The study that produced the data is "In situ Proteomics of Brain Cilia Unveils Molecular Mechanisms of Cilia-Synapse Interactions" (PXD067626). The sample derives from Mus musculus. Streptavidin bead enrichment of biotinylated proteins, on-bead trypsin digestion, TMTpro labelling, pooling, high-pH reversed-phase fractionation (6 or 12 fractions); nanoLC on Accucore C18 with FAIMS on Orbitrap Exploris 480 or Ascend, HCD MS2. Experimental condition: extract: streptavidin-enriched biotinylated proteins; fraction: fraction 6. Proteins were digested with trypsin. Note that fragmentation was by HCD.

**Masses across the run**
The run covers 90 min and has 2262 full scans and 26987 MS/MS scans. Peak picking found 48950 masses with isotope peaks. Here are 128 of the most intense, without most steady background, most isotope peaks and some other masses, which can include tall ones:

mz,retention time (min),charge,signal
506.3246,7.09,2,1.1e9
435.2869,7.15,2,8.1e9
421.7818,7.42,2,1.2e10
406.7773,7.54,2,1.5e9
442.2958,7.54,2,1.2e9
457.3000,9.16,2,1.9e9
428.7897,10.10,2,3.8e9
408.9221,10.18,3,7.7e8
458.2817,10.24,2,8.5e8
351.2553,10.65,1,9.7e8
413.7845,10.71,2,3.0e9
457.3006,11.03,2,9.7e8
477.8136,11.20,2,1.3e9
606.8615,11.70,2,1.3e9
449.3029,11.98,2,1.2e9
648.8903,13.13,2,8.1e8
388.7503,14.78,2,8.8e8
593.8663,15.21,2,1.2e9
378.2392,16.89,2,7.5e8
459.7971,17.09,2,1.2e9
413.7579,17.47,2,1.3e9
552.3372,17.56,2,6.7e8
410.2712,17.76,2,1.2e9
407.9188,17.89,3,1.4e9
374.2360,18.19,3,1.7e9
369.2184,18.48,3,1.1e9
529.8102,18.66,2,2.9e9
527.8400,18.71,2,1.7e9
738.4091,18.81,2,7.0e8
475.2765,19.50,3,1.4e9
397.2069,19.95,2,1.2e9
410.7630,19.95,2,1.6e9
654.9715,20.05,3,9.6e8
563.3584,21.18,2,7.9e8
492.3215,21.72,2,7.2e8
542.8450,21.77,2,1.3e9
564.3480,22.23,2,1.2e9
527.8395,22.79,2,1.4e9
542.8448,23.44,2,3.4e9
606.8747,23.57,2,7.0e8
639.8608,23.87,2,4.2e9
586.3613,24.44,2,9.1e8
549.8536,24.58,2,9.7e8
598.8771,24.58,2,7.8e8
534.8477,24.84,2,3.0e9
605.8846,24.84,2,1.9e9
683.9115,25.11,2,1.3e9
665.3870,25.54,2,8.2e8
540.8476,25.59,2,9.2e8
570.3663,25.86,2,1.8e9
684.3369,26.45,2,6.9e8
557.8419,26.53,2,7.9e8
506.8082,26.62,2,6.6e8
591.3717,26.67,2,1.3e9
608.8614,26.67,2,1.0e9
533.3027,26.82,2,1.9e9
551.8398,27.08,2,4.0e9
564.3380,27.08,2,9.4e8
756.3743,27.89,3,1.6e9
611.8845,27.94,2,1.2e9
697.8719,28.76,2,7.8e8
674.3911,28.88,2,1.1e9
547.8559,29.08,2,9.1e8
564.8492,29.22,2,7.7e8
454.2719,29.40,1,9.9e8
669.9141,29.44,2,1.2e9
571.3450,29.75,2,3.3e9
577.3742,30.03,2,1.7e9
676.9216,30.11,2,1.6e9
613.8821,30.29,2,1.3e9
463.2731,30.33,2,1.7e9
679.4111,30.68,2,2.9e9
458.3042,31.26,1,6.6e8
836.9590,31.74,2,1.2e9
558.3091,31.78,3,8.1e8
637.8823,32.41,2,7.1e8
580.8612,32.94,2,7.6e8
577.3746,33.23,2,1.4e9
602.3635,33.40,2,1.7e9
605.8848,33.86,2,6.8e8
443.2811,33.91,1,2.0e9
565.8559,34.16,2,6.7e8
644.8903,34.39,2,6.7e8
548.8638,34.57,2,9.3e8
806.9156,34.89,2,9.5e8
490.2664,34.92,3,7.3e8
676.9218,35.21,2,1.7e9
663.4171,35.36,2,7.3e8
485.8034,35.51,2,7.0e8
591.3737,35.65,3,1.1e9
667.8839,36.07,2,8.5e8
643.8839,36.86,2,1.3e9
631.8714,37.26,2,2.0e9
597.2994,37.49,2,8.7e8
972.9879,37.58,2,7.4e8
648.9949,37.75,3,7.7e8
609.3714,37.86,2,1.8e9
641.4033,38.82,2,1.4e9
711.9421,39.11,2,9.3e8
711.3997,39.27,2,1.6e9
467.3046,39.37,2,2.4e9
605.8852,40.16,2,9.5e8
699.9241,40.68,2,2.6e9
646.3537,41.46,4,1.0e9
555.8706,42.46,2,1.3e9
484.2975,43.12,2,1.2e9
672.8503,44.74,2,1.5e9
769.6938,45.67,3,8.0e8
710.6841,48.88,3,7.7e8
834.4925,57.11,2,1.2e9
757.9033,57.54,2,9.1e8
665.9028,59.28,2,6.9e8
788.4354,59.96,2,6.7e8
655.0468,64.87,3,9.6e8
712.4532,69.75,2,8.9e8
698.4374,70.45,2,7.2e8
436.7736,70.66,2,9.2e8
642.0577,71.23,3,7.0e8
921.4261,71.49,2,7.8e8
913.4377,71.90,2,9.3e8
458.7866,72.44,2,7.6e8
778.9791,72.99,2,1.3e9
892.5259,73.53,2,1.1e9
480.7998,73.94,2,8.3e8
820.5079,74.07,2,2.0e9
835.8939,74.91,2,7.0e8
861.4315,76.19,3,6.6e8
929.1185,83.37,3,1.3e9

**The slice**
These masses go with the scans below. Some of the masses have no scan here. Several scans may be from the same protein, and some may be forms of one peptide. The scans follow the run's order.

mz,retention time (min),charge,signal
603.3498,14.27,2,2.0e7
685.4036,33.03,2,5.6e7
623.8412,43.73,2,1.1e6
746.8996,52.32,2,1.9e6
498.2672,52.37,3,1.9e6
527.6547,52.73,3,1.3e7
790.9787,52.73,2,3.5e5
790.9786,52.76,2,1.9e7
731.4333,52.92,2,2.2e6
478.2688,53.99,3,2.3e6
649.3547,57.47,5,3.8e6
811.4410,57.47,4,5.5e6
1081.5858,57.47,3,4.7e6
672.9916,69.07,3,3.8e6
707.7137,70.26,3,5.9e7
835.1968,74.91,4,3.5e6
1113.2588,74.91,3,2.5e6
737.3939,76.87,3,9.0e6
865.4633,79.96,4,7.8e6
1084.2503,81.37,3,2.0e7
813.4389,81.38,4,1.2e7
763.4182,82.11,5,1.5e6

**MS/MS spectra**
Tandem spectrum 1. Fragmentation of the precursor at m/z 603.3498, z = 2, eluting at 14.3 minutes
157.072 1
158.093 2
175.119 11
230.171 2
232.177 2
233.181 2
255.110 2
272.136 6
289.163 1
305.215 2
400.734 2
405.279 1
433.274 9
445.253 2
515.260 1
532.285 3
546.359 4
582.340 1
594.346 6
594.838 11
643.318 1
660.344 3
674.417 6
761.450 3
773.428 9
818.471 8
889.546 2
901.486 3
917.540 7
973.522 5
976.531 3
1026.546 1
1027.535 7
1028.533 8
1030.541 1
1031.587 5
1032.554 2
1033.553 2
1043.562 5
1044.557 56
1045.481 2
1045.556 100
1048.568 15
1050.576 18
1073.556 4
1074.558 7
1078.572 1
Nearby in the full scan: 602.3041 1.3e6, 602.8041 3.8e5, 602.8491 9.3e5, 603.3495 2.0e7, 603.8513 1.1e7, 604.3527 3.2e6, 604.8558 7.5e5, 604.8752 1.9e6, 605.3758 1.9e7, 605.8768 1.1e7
Proposed sequence: [TMTpro]-QLQSGVNR
Confidence: 99%
Alternatives: none found
Annotation: 158.093 y1-NH3+ | 175.119 y1+ | 272.136 y2-NH3+ | 289.163 y2+ | 305.215 tag ion | 405.279 a1+ | 433.274 b1+ | 445.253 y4+ | 515.260 y5-NH3+ | 532.285 y5+ | 546.359 b2+ | 594.346 p-H2O++ | 594.838 p-NH3++ | 643.318 y6-NH3+ | 660.344 y6+ | 674.417 b3+ | 761.450 b4+ | 773.428 y7+ | 818.471 b5+ | 889.546 a6+ | 917.540 b6+ | 1031.587 b7+

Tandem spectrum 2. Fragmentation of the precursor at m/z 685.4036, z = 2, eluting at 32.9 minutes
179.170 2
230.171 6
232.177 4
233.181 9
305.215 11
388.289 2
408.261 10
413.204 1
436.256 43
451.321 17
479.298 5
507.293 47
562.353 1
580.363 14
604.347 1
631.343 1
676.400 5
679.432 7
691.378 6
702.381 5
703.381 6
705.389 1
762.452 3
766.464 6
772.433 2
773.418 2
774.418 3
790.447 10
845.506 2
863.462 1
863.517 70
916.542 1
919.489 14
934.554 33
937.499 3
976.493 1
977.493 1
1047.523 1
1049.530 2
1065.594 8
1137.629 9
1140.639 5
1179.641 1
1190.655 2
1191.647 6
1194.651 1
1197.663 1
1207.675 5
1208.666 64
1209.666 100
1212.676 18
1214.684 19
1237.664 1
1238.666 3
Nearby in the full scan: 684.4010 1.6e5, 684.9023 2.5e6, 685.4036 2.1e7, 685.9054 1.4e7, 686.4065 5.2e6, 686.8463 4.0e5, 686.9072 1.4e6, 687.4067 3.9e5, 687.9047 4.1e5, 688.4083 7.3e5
Proposed sequence: [TMTpro]-MAPSVEK[TMTpro]
Confidence: 99%
Alternatives: none found
Annotation: 305.215 tag ion | 408.261 a1+ | 413.204 int PSVE | 436.256 b1+ | 451.321 y1+ | 479.298 a2+ | 507.293 b2+ | 562.353 y2-H2O+ | 580.363 y2+ | 604.347 b3+ | 676.400 p-H2O++ | 679.432 y3+ | 691.378 b4+ | 762.452 a5+ | 766.464 y4+ | 772.433 b5-H2O+ | 790.447 b5+ | 845.506 y5-H2O+ | 863.517 y5+ | 916.542 y6-H2O+ | 919.489 b6+ | 934.554 y6+

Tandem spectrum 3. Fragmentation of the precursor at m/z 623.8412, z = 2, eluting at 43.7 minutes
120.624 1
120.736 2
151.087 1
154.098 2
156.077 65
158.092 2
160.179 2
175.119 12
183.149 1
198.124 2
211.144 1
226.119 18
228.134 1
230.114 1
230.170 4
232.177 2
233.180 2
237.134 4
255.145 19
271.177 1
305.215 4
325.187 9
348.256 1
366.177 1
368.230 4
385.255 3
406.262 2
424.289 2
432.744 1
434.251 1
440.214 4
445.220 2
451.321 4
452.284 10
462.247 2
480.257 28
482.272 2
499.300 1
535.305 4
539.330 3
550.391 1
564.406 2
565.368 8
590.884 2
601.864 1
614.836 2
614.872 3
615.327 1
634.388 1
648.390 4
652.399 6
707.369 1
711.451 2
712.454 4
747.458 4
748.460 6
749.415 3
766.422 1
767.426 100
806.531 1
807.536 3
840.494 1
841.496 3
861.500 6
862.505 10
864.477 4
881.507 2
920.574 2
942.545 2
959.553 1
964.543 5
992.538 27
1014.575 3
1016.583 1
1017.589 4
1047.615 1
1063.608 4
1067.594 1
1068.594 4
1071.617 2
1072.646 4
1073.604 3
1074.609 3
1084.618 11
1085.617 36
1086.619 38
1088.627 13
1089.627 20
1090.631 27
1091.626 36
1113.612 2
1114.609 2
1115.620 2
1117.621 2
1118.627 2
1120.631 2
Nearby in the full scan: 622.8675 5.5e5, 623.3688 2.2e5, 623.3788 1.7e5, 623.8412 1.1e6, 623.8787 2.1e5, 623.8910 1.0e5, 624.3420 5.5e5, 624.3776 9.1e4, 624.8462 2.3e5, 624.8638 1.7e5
Proposed sequence: [TMTpro]-FLSDPQVH
Confidence: 99%
Alternatives: none found
Annotation: 156.077 y1+ | 198.124 int PQ-CO | 226.119 int PQ | 228.134 int QV | 237.134 y2-H2O+ | 255.145 y2+ | 305.215 tag ion | 325.187 int PQV | 366.177 y3-NH3+ | 424.289 a1+ | 440.214 int DPQV | 452.284 b1+ | 462.247 y4-H2O+ | 480.257 y4+ | 565.368 b2+ | 614.836 p-H2O++ | 615.327 p-NH3++ | 634.388 b3-H2O+ | 652.399 b3+ | 749.415 b4-H2O+ | 767.426 b4+ | 864.477 b5+ | 964.543 a6+ | 992.538 b6+ | 1073.604 b7-H2O+ | 1074.609 b7-H2O+ isotope

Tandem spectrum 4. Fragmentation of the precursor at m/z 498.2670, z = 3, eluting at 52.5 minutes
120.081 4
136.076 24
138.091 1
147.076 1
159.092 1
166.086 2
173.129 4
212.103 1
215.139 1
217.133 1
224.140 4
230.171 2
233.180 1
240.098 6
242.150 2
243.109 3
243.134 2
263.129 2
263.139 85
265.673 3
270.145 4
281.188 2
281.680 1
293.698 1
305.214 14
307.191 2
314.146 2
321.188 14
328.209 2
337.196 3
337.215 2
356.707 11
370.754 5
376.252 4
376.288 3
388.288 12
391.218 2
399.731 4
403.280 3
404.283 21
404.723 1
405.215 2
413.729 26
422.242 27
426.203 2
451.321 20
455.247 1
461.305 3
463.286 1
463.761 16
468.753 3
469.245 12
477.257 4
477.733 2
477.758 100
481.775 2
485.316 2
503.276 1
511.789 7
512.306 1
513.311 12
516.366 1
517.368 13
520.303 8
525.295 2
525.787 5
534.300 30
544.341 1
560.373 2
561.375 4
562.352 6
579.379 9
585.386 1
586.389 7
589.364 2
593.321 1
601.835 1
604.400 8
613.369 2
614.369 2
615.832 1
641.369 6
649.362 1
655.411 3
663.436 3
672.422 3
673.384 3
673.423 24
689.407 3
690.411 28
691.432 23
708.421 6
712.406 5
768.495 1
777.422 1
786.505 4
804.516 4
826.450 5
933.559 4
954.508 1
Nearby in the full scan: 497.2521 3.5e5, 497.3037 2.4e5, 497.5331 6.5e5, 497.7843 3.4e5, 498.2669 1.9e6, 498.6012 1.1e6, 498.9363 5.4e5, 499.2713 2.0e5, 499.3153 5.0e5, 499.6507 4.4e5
Proposed sequence: [TMTpro]-AHQANQLYPF
Confidence: 99%
Alternatives: none found
Annotation: 120.081 Imm-F | 136.076 Imm-Y | 166.086 y1+ | 242.150 int QL | 243.109 int NQ | 263.139 y2+ | 305.214 tag ion | 314.146 int QAN | 321.188 b3++ | 356.707 b4++ | 376.252 b1+ | 404.723 b5-H2O++ | 405.215 b5-NH3++ | 413.729 b5++ | 426.203 y3+ | 468.753 b6-H2O++ | 469.245 b6-NH3++ | 477.758 b6++ | 485.316 a2+ | 513.311 b2+ | 525.295 b7-H2O++ | 525.787 b7-NH3++ | 534.300 b7++ | 613.369 a3+ | 615.832 b8++ | 641.369 b3+ | 712.406 b4+ | 826.450 b5+ | 954.508 b6+

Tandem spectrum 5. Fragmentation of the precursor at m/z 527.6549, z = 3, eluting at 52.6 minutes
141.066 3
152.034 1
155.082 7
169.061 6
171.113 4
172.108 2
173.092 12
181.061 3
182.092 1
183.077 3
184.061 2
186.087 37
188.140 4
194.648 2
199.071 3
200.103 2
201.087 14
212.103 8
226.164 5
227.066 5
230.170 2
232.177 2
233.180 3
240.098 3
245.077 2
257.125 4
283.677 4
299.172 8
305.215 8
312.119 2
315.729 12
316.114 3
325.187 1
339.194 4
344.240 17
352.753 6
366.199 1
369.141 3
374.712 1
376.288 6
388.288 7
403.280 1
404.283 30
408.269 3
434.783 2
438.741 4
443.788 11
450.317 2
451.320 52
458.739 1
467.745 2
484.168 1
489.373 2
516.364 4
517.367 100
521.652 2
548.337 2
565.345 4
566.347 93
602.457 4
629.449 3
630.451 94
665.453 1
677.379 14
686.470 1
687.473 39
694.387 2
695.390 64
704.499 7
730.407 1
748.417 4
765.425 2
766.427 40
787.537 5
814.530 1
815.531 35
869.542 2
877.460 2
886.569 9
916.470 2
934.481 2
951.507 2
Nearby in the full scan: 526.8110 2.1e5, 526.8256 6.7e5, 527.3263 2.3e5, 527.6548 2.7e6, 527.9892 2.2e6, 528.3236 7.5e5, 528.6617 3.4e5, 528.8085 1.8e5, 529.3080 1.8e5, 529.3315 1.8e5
Proposed sequence: [TMTpro]-VLLGQAEDK[TMTpro]
Confidence: 99%
Alternatives: none found
Annotation: 171.113 int LG | 172.108 int QA-CO | 173.092 int AE-CO | 183.077 int AE-H2O | 186.087 int GQ | 200.103 int QA | 201.087 int AE | 226.164 y1++ | 227.066 int ED-H2O | 245.077 int ED | 257.125 int GQA | 283.677 y2++ | 299.172 int LGQ | 305.215 tag ion | 316.114 int AED | 339.194 y3-H2O++ | 374.712 y4-H2O++ | 376.288 a1+ | 404.283 b1+ | 438.741 y5-H2O++ | 451.320 y1+ | 467.745 y6-NH3++ | 489.373 a2+ | 517.367 b2+ | 521.652 p-H2O+++ | 548.337 y2-H2O+ | 566.347 y2+ | 602.457 a3+ | 630.451 b3+ | 677.379 y3-H2O+ | 687.473 b4+ | 695.390 y3+ | 748.417 y4-H2O+ | 766.427 y4+ | 787.537 a5+ | 815.531 b5+ | 869.542 b6-NH3+ | 877.460 y5-NH3+ | 886.569 b6+ | 934.481 y6-NH3+ | 951.507 y6+

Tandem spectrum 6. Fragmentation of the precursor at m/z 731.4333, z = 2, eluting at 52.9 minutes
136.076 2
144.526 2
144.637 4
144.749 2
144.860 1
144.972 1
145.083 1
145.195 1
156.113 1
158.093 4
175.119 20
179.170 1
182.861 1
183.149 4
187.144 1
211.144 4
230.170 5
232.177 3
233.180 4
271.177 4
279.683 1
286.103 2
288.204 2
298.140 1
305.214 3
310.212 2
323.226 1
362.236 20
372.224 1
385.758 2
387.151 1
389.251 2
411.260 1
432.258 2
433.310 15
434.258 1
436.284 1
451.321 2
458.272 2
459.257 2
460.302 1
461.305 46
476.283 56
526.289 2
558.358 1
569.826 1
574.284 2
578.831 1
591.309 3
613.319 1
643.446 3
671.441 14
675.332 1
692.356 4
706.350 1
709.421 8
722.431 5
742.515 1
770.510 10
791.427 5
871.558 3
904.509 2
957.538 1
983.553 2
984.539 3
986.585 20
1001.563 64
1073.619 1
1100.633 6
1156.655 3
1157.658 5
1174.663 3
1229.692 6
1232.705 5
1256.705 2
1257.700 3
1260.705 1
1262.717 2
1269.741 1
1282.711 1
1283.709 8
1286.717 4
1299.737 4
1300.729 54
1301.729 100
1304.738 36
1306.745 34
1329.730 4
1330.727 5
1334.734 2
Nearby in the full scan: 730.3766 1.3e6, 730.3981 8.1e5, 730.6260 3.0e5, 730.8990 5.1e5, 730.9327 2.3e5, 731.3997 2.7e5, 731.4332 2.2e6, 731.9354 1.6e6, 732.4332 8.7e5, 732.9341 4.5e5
Proposed sequence: [TMTpro]-GVPIVTDSTLR
Confidence: 99%
Alternatives: none found
Annotation: 158.093 y1-NH3+ | 175.119 y1+ | 183.149 int PI-CO | 211.144 int PI | 271.177 y2-NH3+ | 288.204 y2+ | 305.214 tag ion | 310.212 int VPI | 362.236 b1+ | 372.224 y3-NH3+ | 389.251 y3+ | 411.260 int PIVT | 433.310 a2+ | 458.272 y4-H2O+ | 459.257 y4-NH3+ | 461.305 b2+ | 476.283 y4+ | 526.289 int PIVTD | 558.358 b3+ | 574.284 y5-NH3+ | 591.309 y5+ | 613.319 int PIVTDS | 643.446 a4+ | 671.441 b4+ | 675.332 y6-NH3+ | 692.356 y6+ | 722.431 p-H2O++ | 742.515 a5+ | 770.510 b5+ | 791.427 y7+ | 871.558 b6+ | 904.509 y8+ | 983.553 y9-H2O+ | 984.539 y9-NH3+ | 986.585 b7+ | 1001.563 y9+ | 1073.619 b8+ | 1100.633 y10+ | 1156.655 b9-H2O+ | 1174.663 b9+ | 1269.741 b10-H2O+

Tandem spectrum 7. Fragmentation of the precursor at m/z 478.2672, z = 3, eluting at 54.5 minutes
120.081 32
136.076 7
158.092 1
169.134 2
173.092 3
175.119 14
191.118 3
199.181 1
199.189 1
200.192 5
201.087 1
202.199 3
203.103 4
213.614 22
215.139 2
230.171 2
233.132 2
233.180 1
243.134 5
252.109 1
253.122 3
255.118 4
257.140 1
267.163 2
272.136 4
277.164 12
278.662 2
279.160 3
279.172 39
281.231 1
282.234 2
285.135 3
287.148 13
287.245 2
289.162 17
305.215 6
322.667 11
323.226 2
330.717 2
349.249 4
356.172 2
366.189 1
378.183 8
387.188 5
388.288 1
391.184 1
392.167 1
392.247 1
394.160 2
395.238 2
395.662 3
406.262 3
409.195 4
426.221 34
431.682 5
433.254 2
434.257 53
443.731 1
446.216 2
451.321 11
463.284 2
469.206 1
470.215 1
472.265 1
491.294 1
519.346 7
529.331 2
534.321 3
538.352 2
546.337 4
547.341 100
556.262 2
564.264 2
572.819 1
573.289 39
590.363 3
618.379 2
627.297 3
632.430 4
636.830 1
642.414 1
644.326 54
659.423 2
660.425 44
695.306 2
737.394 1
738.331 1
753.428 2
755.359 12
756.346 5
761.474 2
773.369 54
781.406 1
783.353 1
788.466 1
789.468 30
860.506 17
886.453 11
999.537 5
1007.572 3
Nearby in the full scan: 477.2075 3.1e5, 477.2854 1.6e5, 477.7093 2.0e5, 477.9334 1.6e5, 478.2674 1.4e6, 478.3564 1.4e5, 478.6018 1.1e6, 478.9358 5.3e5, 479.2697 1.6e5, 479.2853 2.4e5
Proposed sequence: [TMTpro]-ELLEAFHNR
Confidence: 99%
Alternatives: none found
Annotation: 120.081 Imm-F | 158.092 y1-NH3+ | 173.092 int EA-CO | 175.119 y1+ | 201.087 int EA | 213.614 y3++ | 215.139 int LE-CO | 243.134 int LE | 252.109 int HN | 257.140 int FH-CO | 272.136 y2-NH3+ | 285.135 int FH | 287.148 y4++ | 289.162 y2+ | 305.215 tag ion | 322.667 y5++ | 356.172 int AFH | 378.183 y6-H2O++ | 387.188 y6++ | 406.262 a1+ | 409.195 y3-NH3+ | 426.221 y3+ | 434.257 b1+ | 443.731 y7++ | 470.215 int AFHN | 472.265 p-H2O+++ | 519.346 a2+ | 529.331 b2-H2O+ | 547.341 b2+ | 556.262 y4-NH3+ | 572.819 b7++ | 573.289 y4+ | 627.297 y5-NH3+ | 632.430 a3+ | 642.414 b3-H2O+ | 644.326 y5+ | 660.425 b3+ | 755.359 y6-H2O+ | 756.346 y6-NH3+ | 761.474 a4+ | 773.369 y6+ | 789.468 b4+ | 860.506 b5+ | 886.453 y7+ | 999.537 y8+ | 1007.572 b6+

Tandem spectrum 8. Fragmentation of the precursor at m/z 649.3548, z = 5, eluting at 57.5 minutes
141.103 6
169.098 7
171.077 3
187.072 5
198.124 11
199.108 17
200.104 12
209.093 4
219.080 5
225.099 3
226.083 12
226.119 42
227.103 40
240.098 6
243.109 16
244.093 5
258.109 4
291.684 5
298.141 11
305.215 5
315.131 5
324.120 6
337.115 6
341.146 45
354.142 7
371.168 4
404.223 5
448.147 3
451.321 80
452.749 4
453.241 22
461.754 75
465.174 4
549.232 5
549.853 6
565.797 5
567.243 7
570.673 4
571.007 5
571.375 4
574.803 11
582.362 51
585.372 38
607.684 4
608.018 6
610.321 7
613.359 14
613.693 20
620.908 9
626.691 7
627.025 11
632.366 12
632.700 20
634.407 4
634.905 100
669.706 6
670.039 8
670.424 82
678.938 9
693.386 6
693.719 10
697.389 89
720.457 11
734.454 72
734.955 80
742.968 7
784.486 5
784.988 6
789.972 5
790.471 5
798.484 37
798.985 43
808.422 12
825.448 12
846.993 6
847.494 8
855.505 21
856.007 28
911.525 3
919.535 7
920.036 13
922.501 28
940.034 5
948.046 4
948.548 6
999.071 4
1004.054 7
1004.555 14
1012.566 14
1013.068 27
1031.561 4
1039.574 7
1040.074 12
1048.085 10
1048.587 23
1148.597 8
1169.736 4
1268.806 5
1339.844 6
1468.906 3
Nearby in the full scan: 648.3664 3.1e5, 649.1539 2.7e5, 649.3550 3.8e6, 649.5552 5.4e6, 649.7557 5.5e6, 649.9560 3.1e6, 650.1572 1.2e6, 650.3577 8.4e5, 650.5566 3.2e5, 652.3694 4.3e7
Proposed sequence: [TMTpro]-VLRPQVTAVAQQNQGEAPEPQDMK[TMTpro]
Confidence: 99%
Alternatives: none found
Annotation: 141.103 int AP-CO | 169.098 int AP | 187.072 int GE | 198.124 int PQ-CO | 199.108 int PE-CO | 200.104 int AQ | 209.093 int PE-H2O | 226.119 int PQ | 227.103 int PE | 240.098 int GEA-H2O | 243.109 int QN | 244.093 int QD | 258.109 int GEA | 291.684 y2++ | 298.141 int EAP | 305.215 tag ion | 315.131 int QGE | 341.146 int PQD | 371.168 int QQN | 404.223 y4-H2O++ | 451.321 y1+ | 452.749 y5-H2O++ | 453.241 y5-NH3++ | 461.754 y5++ | 549.853 b7++ | 565.797 y7-H2O++ | 567.243 int PEPQD | 574.803 y7++ | 582.362 y2+ | 585.372 b8++ | 610.321 y8++ | 634.905 b9++ | 670.424 b10++ | 697.389 y3+ | 734.454 b11++ | 734.955 b11++ isotope | 789.972 b12-NH3++ | 790.471 b12-NH3++ isotope | 798.484 b12++ | 798.985 b12++ isotope | 808.422 y4-NH3+ | 825.448 y4+ | 846.993 b13-NH3++ | 847.494 b13-NH3++ isotope | 855.505 b13++ | 856.007 b13++ isotope | 919.535 b14++ | 920.036 b14++ isotope | 922.501 y5+ | 948.046 b15++ | 948.548 b15++ isotope | 1004.054 b16-NH3++ | 1004.555 b16-NH3++ isotope | 1012.566 b16++ | 1013.068 b16++ isotope | 1039.574 b17-NH3++ | 1040.074 b17-NH3++ isotope | 1048.085 b17++ | 1048.587 b17++ isotope | 1148.597 y7+ | 1169.736 b8+ | 1268.806 b9+ | 1339.844 b10+

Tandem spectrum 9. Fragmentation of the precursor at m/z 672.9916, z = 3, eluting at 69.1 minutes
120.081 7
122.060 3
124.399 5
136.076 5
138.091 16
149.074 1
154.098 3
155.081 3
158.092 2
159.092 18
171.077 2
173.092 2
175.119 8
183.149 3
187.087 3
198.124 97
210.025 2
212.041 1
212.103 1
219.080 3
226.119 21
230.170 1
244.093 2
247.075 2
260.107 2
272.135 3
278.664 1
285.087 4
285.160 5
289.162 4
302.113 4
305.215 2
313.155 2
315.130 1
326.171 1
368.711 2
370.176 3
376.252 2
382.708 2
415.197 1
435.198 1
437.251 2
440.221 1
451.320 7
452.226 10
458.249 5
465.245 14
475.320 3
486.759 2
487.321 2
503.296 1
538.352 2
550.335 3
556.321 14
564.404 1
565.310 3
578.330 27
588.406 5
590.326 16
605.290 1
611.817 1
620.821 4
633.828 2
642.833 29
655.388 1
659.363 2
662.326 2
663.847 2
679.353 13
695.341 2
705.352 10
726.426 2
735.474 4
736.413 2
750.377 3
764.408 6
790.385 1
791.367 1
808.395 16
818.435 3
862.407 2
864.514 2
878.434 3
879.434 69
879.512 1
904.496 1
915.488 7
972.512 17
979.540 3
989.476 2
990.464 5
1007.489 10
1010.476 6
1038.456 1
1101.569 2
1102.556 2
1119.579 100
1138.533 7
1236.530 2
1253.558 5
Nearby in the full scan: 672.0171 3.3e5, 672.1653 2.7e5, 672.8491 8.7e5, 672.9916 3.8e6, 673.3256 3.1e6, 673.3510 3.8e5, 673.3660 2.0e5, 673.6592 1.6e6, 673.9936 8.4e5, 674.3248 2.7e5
Proposed sequence: [TMTpro]-C[Carbamidomethyl]LWDMQAENIYNR
Confidence: 99%
Alternatives: none found
Annotation: 136.076 Imm-Y | 158.092 y1-NH3+ | 159.092 Imm-W | 175.119 y1+ | 272.135 y2-NH3+ | 289.162 y2+ | 305.215 tag ion | 315.130 int AEN | 415.197 int LWD | 435.198 y3-NH3+ | 437.251 a1+ | 440.221 y7++ | 452.226 y3+ | 465.245 b1+ | 550.335 a2+ | 565.310 y4+ | 578.330 b2+ | 662.326 y5-NH3+ | 679.353 y5+ | 736.413 a3+ | 764.408 b3+ | 790.385 y6-H2O+ | 791.367 y6-NH3+ | 808.395 y6+ | 862.407 y7-NH3+ | 879.434 b4+ | 989.476 y8-H2O+ | 990.464 y8-NH3+ | 1007.489 y8+ | 1010.476 b5+ | 1138.533 b6+ | 1236.530 y10-NH3+ | 1253.558 y10+

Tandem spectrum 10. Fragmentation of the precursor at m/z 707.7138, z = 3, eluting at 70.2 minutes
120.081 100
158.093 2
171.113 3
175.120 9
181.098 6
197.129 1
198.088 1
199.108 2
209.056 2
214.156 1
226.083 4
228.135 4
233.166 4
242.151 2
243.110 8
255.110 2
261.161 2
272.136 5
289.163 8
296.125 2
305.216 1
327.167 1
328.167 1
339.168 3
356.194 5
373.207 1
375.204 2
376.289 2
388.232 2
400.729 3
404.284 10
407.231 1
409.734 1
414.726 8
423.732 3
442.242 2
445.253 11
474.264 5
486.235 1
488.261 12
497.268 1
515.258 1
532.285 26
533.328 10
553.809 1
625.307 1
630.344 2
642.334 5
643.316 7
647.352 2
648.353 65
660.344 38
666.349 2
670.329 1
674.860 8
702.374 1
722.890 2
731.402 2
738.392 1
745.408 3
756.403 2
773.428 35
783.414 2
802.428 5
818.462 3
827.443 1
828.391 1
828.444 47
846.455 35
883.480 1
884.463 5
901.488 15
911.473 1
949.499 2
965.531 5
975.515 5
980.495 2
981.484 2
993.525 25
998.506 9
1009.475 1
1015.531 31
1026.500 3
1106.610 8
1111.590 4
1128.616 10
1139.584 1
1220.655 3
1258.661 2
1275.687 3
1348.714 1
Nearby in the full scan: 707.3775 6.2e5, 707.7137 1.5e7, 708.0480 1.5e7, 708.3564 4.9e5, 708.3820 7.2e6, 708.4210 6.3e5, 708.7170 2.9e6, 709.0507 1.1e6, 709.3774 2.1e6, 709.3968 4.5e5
Against scan 1, this peptide measures about 915.43 Da heavier. Recurring here: that scan's y1+, y2+, y4+, y5+, y6+ and y7+. Shifted by that mass: scan 1's b1+ to 1348.714 (b9+ here).
Proposed sequence: [TMTpro]-VEDPTFLNQLQSGVNR
Confidence: 99%
Alternatives: none found
Annotation: 120.081 Imm-F | 158.093 y1-NH3+ | 171.113 int PT-CO | 175.120 y1+ | 181.098 int PT-H2O | 199.108 int PT | 214.156 int QL-CO | 228.135 int LN | 233.166 int FL-CO | 242.151 int QL | 243.110 int NQ | 261.161 int FL | 272.136 y2-NH3+ | 289.163 y2+ | 305.216 tag ion | 356.194 int LNQ | 375.204 int FLN | 376.289 a1+ | 388.232 y3+ | 404.284 b1+ | 442.242 y8-H2O++ | 445.253 y4+ | 515.258 y5-NH3+ | 532.285 y5+ | 533.328 b2+ | 630.344 b3-H2O+ | 642.334 y6-H2O+ | 643.316 y6-NH3+ | 648.353 b3+ | 660.344 y6+ | 745.408 b4+ | 756.403 y7-NH3+ | 773.428 y7+ | 818.462 a5+ | 828.444 b5-H2O+ | 846.455 b5+ | 883.480 y8-H2O+ | 884.463 y8-NH3+ | 901.488 y8+ | 965.531 a6+ | 975.515 b6-H2O+ | 993.525 b6+ | 998.506 y9-NH3+ | 1015.531 y9+ | 1106.610 b7+ | 1111.590 y10-NH3+ | 1128.616 y10+ | 1220.655 b8+ | 1258.661 y11-NH3+ | 1275.687 y11+ | 1348.714 b9+

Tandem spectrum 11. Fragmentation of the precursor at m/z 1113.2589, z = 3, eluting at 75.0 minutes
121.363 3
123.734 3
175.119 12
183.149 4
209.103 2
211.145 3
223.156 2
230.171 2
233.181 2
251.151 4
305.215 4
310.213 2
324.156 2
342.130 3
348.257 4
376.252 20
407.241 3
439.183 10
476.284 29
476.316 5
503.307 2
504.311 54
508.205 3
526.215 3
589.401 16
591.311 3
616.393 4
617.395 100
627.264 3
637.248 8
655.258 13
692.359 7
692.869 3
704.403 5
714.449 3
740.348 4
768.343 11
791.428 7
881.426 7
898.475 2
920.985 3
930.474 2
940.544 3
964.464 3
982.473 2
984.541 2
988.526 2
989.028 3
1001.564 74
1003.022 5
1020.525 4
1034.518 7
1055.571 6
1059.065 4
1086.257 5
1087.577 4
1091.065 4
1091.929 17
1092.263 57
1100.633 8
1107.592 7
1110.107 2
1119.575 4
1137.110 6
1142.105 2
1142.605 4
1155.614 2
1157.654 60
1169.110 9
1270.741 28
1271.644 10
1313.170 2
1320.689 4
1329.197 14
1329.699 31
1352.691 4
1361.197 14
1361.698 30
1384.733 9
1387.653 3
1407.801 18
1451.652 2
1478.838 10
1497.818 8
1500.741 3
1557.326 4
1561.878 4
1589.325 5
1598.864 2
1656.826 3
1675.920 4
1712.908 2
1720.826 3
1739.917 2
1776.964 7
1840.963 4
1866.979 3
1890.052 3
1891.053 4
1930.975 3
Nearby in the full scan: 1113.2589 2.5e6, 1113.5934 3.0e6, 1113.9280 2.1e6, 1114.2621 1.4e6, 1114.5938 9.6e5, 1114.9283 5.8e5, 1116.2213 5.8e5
Relative to scan 6, this peptide measures about 1875.90 Da heavier. Recurring here: that scan's y1+, y4+, y5+, y6+, y7+, y9+ and y10+.
Proposed sequence: [TMTpro]-AQIPPEDSEIITNM[Oxidation]AHLGVPIVTDSTLR
Confidence: 99%
Alternatives: none found
Annotation: 175.119 y1+ | 183.149 int IP-CO | 209.103 int AH | 211.145 int IP | 223.156 int HL-CO | 251.151 int HL | 305.215 tag ion | 310.213 int VPI | 324.156 int PPE | 342.130 int PED | 348.257 a1+ | 376.252 b1+ | 407.241 int HLGV | 439.183 int PPED | 476.284 y4+ | 476.316 a2+ | 504.311 b2+ | 526.215 int PPEDS | 589.401 a3+ | 591.311 y5+ | 617.395 b3+ | 655.258 int PPEDSE | 692.359 y6+ | 704.403 y13++ | 714.449 b4+ | 791.428 y7+ | 920.985 y17++ | 940.544 b6+ | 984.541 y9-NH3+ | 1001.564 y9+ | 1034.518 b16++ | 1055.571 b7+ | 1091.065 b17++ | 1091.929 p-CH4SO+++ | 1092.263 p-CH4SO+++ isotope | 1100.633 y10+ | 1107.592 p-NH3+++ | 1110.107 y21-CH4SO++ | 1119.575 b18++ | 1142.105 y21++ | 1142.605 b8+ | 1157.654 y11+ | 1169.110 b19++ | 1270.741 y12+ | 1271.644 b9+ | 1329.197 y25-CH4SO++ | 1329.699 y25-CH4SO++ isotope | 1352.691 y25-NH3++ | 1361.197 y25++ | 1361.698 y25++ isotope | 1384.733 b10+ | 1407.801 y13+ | 1478.838 y14+ | 1497.818 b11+ | 1561.878 y15-CH4SO+ | 1598.864 b12+ | 1675.920 y16-CH4SO+ | 1712.908 b13+ | 1739.917 y16+ | 1776.964 y17-CH4SO+ | 1840.963 y17+ | 1866.979 b15-CH4SO+ | 1890.052 y18-CH4SO+ | 1891.053 y18-CH4SO+ isotope | 1930.975 b15+

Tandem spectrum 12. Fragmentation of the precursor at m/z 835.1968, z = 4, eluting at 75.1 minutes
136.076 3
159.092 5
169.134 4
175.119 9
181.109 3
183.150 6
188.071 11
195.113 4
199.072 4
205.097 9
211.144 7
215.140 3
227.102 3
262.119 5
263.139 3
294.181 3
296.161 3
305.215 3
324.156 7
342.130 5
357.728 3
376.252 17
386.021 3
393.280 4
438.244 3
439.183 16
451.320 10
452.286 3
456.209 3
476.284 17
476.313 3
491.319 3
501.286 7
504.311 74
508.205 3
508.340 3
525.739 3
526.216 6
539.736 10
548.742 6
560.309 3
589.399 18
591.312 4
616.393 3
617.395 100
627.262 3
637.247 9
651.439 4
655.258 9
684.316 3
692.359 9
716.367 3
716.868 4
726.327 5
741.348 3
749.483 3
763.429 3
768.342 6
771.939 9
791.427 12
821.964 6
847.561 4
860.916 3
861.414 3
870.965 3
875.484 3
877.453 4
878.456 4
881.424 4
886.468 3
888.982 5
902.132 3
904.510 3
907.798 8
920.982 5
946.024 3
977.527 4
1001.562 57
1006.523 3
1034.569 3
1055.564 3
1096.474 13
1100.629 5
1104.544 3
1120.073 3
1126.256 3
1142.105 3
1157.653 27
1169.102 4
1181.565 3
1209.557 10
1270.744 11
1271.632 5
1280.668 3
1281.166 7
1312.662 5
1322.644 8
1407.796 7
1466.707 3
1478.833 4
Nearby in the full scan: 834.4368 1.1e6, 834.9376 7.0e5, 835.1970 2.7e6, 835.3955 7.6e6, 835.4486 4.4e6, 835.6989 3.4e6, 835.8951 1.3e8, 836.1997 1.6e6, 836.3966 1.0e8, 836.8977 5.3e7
The same neutral mass as scan 11, in a different charge state and at about the same time. The peaks in common include scan 11's y9+, y10+, y11+, y12+, y13+, y14+, y17++ and y21++.
Proposed sequence: [TMTpro]-AQIPPEDSEIITNM[Oxidation]AHLGVPIVTDSTLR
Confidence: 99%
Alternatives: none found
Annotation: 175.119 y1+ | 183.150 int IP-CO | 195.113 int PP | 211.144 int IP | 215.140 int IT | 227.102 int PE | 296.161 y5++ | 305.215 tag ion | 324.156 int PPE | 342.130 int PED | 376.252 b1+ | 439.183 int PPED | 476.284 y4+ | 476.313 a2+ | 501.286 y9++ | 504.311 b2+ | 526.216 int PPEDS | 589.399 a3+ | 591.312 y5+ | 617.395 b3+ | 655.258 int PPEDSE | 692.359 y6+ | 791.427 y7+ | 888.982 y17-CH4SO++ | 904.510 y8+ | 907.798 y25+++ | 920.982 y17++ | 977.527 y18++ | 1001.562 y9+ | 1055.564 b7+ | 1100.629 y10+ | 1142.105 y21++ | 1157.653 y11+ | 1169.102 b19++ | 1270.744 y12+ | 1280.668 y24-CH4SO++ | 1281.166 y24-CH4SO++ isotope | 1312.662 y24++ | 1407.796 y13+ | 1478.833 y14+

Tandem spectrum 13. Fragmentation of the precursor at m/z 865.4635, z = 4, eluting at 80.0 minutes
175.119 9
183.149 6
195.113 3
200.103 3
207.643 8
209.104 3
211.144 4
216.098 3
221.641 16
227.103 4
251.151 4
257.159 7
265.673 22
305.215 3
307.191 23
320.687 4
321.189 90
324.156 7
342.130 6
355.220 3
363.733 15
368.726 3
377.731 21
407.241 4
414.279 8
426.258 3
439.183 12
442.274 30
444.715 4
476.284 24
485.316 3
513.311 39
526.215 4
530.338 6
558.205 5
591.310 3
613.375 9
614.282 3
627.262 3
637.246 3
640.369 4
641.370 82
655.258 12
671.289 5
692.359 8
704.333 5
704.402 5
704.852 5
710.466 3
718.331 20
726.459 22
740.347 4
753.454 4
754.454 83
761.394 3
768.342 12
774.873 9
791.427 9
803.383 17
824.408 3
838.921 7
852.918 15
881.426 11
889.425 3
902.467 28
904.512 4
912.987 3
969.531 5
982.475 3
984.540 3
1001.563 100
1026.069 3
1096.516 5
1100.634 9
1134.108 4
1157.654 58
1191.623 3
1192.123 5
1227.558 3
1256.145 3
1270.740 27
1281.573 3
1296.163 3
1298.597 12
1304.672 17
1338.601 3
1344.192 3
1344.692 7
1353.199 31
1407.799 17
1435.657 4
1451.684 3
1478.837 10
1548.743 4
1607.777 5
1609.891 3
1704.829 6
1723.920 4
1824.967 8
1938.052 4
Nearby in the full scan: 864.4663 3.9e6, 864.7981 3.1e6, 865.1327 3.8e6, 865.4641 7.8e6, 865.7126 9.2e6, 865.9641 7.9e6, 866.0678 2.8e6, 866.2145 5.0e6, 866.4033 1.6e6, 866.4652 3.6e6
Relative to scan 6, the neutral mass is about 1996.97 Da heavier. Recurring here: scan 6's y1+, y4+, y5+, y6+, y7+, y8+, y9+ and y10+.
Proposed sequence: [TMTpro]-HAQIPPEDSEIITNMAHLGVPIVTDSTLR
Confidence: 99%
Alternatives: none found
Annotation: 175.119 y1+ | 183.149 int IP-CO | 195.113 int PP | 200.103 int AQ | 209.104 int AH | 211.144 int IP | 216.098 int TN | 221.641 b1++ | 227.103 int PE | 251.151 int HL | 257.159 b2++ | 305.215 tag ion | 321.189 b3++ | 324.156 int PPE | 342.130 int PED | 368.726 b4-H2O++ | 377.731 b4++ | 407.241 int HLGV | 414.279 a1+ | 426.258 b5++ | 439.183 int PPED | 442.274 b1+ | 476.284 y4+ | 485.316 a2+ | 513.311 b2+ | 526.215 int PPEDS | 558.205 int PEDSE | 591.310 y5+ | 613.375 a3+ | 641.370 b3+ | 655.258 int PPEDSE | 671.289 int PEDSEI | 692.359 y6+ | 704.402 y13++ | 704.852 b10++ | 726.459 a4+ | 754.454 b4+ | 761.394 b11++ | 791.427 y7+ | 902.467 y25+++ | 904.512 y8+ | 912.987 y17++ | 969.531 y18++ | 984.540 y9-NH3+ | 1001.563 y9+ | 1026.069 y19++ | 1100.634 y10+ | 1134.108 y21++ | 1157.654 y11+ | 1191.623 y22++ | 1192.123 y22++ isotope | 1256.145 y23++ | 1270.740 y12+ | 1296.163 y24-NH3++ | 1304.672 y24++ | 1344.192 y25-H2O++ | 1344.692 y25-NH3++ | 1353.199 y25++ | 1407.799 y13+ | 1478.837 y14+ | 1723.920 y16+ | 1824.967 y17+ | 1938.052 y18+

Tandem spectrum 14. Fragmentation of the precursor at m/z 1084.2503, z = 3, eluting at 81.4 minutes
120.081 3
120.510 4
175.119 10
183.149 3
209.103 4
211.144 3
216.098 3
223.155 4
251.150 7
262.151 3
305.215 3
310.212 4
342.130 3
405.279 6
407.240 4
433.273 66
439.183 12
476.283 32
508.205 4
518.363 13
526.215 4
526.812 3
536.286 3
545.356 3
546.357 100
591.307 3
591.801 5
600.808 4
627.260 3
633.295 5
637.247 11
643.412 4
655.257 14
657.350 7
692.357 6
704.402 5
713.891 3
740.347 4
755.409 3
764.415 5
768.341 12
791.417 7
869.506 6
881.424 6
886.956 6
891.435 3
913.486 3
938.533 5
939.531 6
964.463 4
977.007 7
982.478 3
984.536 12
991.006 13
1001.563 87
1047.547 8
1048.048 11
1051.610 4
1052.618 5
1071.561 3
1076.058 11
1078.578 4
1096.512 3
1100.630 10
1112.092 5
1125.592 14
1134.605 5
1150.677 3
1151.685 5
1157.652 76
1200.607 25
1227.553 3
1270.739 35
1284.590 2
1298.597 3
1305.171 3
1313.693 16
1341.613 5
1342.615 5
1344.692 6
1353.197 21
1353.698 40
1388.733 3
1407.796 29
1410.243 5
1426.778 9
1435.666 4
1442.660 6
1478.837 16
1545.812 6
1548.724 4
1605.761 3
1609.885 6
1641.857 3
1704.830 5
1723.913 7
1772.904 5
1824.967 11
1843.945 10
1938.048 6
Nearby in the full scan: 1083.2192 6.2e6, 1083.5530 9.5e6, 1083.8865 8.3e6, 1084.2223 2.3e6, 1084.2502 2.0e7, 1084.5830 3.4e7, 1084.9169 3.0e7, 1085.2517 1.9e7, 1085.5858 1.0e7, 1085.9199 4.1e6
Against scan 13, this peptide measures about 208.10 Da lighter. The peaks in common include scan 13's y12+, y13+, y13++, y14+, y16+, y17+, y18+ and y25++. Moved by the same mass: that scan's b3+ to 433.273 (b1+ here), b4+ to 546.357 (b2+ here).
Proposed sequence: [TMTpro]-QIPPEDSEIITNMAHLGVPIVTDSTLR
Confidence: 99%
Alternatives: none found
Annotation: 175.119 y1+ | 183.149 int IP-CO | 209.103 int AH | 211.144 int IP | 216.098 int TN | 223.155 int HL-CO | 251.150 int HL | 305.215 tag ion | 310.212 int VPI | 342.130 int PED | 405.279 a1+ | 407.240 int HLGV | 433.273 b1+ | 439.183 int PPED | 476.283 y4+ | 518.363 a2+ | 526.215 int PPEDS | 546.357 b2+ | 591.307 y5+ | 643.412 b3+ | 655.257 int PPEDSE | 692.357 y6+ | 704.402 y13++ | 869.506 b5+ | 984.536 b6+ | 991.006 b15++ | 1001.563 y9+ | 1047.547 b16++ | 1048.048 b16++ isotope | 1071.561 b7+ | 1076.058 b17++ | 1078.578 p-NH3+++ | 1100.630 y10+ | 1125.592 b18++ | 1157.652 y11+ | 1200.607 b8+ | 1270.739 y12+ | 1313.693 b9+ | 1344.692 y25-NH3++ | 1353.197 y25++ | 1353.698 y25++ isotope | 1407.796 y13+ | 1426.778 b10+ | 1478.837 y14+ | 1609.885 y15+ | 1641.857 b12+ | 1723.913 y16+ | 1772.904 b13+ | 1824.967 y17+ | 1843.945 b14+ | 1938.048 y18+

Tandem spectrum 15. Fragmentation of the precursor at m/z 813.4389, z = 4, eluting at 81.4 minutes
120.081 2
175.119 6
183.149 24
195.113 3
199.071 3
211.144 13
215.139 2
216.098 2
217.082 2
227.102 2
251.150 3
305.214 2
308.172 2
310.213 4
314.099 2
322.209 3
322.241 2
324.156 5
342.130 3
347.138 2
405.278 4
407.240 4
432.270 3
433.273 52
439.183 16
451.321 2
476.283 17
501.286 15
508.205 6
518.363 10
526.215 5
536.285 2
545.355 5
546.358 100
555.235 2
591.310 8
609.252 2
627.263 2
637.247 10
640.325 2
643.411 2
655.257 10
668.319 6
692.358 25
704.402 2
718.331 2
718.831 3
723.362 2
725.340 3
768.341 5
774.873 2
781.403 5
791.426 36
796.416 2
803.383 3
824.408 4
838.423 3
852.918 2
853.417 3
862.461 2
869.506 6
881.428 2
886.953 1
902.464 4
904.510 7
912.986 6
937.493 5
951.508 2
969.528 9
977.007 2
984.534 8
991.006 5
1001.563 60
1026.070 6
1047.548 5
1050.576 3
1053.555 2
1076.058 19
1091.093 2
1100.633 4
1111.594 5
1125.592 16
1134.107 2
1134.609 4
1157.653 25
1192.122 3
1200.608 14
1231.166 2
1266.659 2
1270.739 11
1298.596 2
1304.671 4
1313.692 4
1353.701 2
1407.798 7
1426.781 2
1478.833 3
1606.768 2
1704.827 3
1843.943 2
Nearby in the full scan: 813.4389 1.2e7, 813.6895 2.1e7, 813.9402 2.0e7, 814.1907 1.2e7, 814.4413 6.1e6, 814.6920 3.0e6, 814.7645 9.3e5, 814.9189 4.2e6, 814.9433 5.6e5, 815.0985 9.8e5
Same neutral mass as scan 14, at another charge and at about the same time. The peaks in common include scan 14's y6+, y9+, y10+, y11+, y12+, y13+, y13++ and y14+.
Proposed sequence: [TMTpro]-QIPPEDSEIITNMAHLGVPIVTDSTLR
Confidence: 99%
Alternatives: none found
Annotation: 175.119 y1+ | 183.149 int IP-CO | 195.113 int PP | 199.071 int SE-H2O | 211.144 int IP | 215.139 int IT | 216.098 int TN | 217.082 int SE | 227.102 int PE | 251.150 int HL | 305.214 tag ion | 308.172 int HLG | 310.213 int VPI | 324.156 int PPE | 342.130 int PED | 347.138 int TNM | 405.278 a1+ | 407.240 int HLGV | 433.273 b1+ | 439.183 int PPED | 476.283 y4+ | 501.286 y9++ | 518.363 a2+ | 526.215 int PPEDS | 546.358 b2+ | 591.310 y5+ | 643.411 b3+ | 655.257 int PPEDSE | 692.358 y6+ | 704.402 y13++ | 791.426 y7+ | 862.461 y16++ | 869.506 b5+ | 902.464 y25+++ | 904.510 y8+ | 912.986 y17++ | 969.528 y18++ | 984.534 b6+ | 991.006 b15++ | 1001.563 y9+ | 1026.070 y19++ | 1047.548 b16++ | 1053.555 b7-H2O+ | 1076.058 b17++ | 1100.633 y10+ | 1125.592 b18++ | 1134.107 y21++ | 1134.609 y21++ isotope | 1157.653 y11+ | 1200.608 b8+ | 1270.739 y12+ | 1304.671 y24++ | 1313.692 b9+ | 1407.798 y13+ | 1426.781 b10+ | 1478.833 y14+ | 1843.943 b14+

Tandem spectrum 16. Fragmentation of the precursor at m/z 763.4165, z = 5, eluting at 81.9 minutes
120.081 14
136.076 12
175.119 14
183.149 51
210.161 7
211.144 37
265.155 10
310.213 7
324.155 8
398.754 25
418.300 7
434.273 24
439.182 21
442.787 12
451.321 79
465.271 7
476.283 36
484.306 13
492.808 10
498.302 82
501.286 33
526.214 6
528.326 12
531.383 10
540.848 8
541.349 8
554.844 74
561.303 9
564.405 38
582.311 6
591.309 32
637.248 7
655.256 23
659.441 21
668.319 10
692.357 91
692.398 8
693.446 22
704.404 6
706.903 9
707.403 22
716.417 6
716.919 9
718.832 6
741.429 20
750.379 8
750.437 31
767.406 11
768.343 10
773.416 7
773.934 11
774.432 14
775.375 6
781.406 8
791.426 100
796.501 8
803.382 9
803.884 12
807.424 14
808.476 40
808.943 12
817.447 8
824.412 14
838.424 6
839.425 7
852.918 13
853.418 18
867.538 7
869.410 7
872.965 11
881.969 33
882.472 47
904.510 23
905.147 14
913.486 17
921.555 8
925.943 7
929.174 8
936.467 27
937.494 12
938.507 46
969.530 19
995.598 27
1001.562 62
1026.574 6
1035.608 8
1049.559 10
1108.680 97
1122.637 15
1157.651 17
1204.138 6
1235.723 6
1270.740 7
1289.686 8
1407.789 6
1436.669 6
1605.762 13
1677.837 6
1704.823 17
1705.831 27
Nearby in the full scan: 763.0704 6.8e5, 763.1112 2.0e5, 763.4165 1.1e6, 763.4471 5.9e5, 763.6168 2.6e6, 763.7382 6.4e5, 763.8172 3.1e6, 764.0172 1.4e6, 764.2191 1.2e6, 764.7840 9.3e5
Compared with scan 13, this peptide measures about 354.22 Da heavier. The peaks in common include scan 13's y7+, y8+, y9+, y11+, y12+, y13+, y13++ and y18++. Moved by the same mass, divided by the ion's charge: scan 13's b1+ to 796.501 (b4+ here), b1++ to 398.754 (b4++ here), b2+ to 867.538 (b5+ here), b2++ to 434.273 (b5++ here), b3+ to 995.598 (b6+ here).
Proposed sequence: [TMTpro]-LIQHAQIPPEDSEIITNMAHLGVPIVTDSTLR
Confidence: 99%
Alternatives: none found
Annotation: 175.119 y1+ | 183.149 int IP-CO | 211.144 int IP | 310.213 int VPI | 324.155 int PPE | 398.754 b4++ | 418.300 b1+ | 434.273 b5++ | 439.182 int PPED | 476.283 y4+ | 498.302 b6++ | 501.286 y9++ | 526.214 int PPEDS | 531.383 b2+ | 554.844 b7++ | 591.309 y5+ | 655.256 int PPEDSE | 659.441 b3+ | 692.357 y6+ | 704.404 y13++ | 716.417 b10++ | 716.919 b10++ isotope | 773.416 y7-H2O+ | 773.934 b11++ | 774.432 b11++ isotope | 791.426 y7+ | 796.501 b4+ | 817.447 b12++ | 867.538 b5+ | 872.965 b13-H2O++ | 881.969 b13++ | 882.472 b13++ isotope | 904.510 y8+ | 905.147 b22+++ | 938.507 b14++ | 969.530 y18++ | 995.598 b6+ | 1001.562 y9+ | 1108.680 b7+ | 1157.651 y11+ | 1270.740 y12+ | 1407.789 y13+

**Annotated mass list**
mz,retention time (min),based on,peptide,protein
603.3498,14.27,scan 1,[TMTpro]-QLQSGVNR,Dync1h1
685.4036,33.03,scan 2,[TMTpro]-MAPSVEK[TMTpro],Dync1h1
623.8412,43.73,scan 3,[TMTpro]-FLSDPQVH,Dync1h1
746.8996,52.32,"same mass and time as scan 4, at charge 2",[TMTpro]-AHQANQLYPF,Dync1h1
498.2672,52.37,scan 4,[TMTpro]-AHQANQLYPF,Dync1h1
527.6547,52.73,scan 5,[TMTpro]-VLLGQAEDK[TMTpro],Dync1h1
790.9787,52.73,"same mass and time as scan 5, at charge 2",[TMTpro]-VLLGQAEDK[TMTpro],Dync1h1
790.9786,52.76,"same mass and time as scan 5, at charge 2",[TMTpro]-VLLGQAEDK[TMTpro],Dync1h1
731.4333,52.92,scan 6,[TMTpro]-GVPIVTDSTLR,Stxbp1
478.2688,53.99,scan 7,[TMTpro]-ELLEAFHNR,Mrps7
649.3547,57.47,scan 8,[TMTpro]-VLRPQVTAVAQQNQGEAPEPQDMK[TMTpro],Dync1h1
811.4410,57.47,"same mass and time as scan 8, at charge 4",[TMTpro]-VLRPQVTAVAQQNQGEAPEPQDMK[TMTpro],Dync1h1
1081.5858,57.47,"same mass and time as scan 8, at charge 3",[TMTpro]-VLRPQVTAVAQQNQGEAPEPQDMK[TMTpro],Dync1h1
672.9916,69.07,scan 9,[TMTpro]-C[Carbamidomethyl]LWDMQAENIYNR,Dync1h1
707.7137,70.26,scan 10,[TMTpro]-VEDPTFLNQLQSGVNR,Dync1h1
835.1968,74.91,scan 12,[TMTpro]-AQIPPEDSEIITNM[Oxidation]AHLGVPIVTDSTLR,Stxbp1
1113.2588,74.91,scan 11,[TMTpro]-AQIPPEDSEIITNM[Oxidation]AHLGVPIVTDSTLR,Stxbp1
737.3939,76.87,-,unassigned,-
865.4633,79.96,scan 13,[TMTpro]-HAQIPPEDSEIITNMAHLGVPIVTDSTLR,Stxbp1
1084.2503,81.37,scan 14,[TMTpro]-QIPPEDSEIITNMAHLGVPIVTDSTLR,Stxbp1
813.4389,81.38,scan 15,[TMTpro]-QIPPEDSEIITNMAHLGVPIVTDSTLR,Stxbp1
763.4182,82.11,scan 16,[TMTpro]-LIQHAQIPPEDSEIITNMAHLGVPIVTDSTLR,Stxbp1

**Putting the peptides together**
- Scans 1, 2, 3, 4, 5, 8, 9 and 10: 8 peptides of Cytoplasmic dynein 1 heavy chain 1 (Dync1h1, Q9JHU4). These scans cover residues 66-73, 176-182, 234-249, 481-504, 766-775, 923-931 and 1057-1069 of its 4644 residues.
- Scans 6, 11, 12, 13, 14, 15 and 16: 5 peptides of Syntaxin-binding protein 1 (Stxbp1, O08599). These scans cover residues 426-457 of its 594 residues.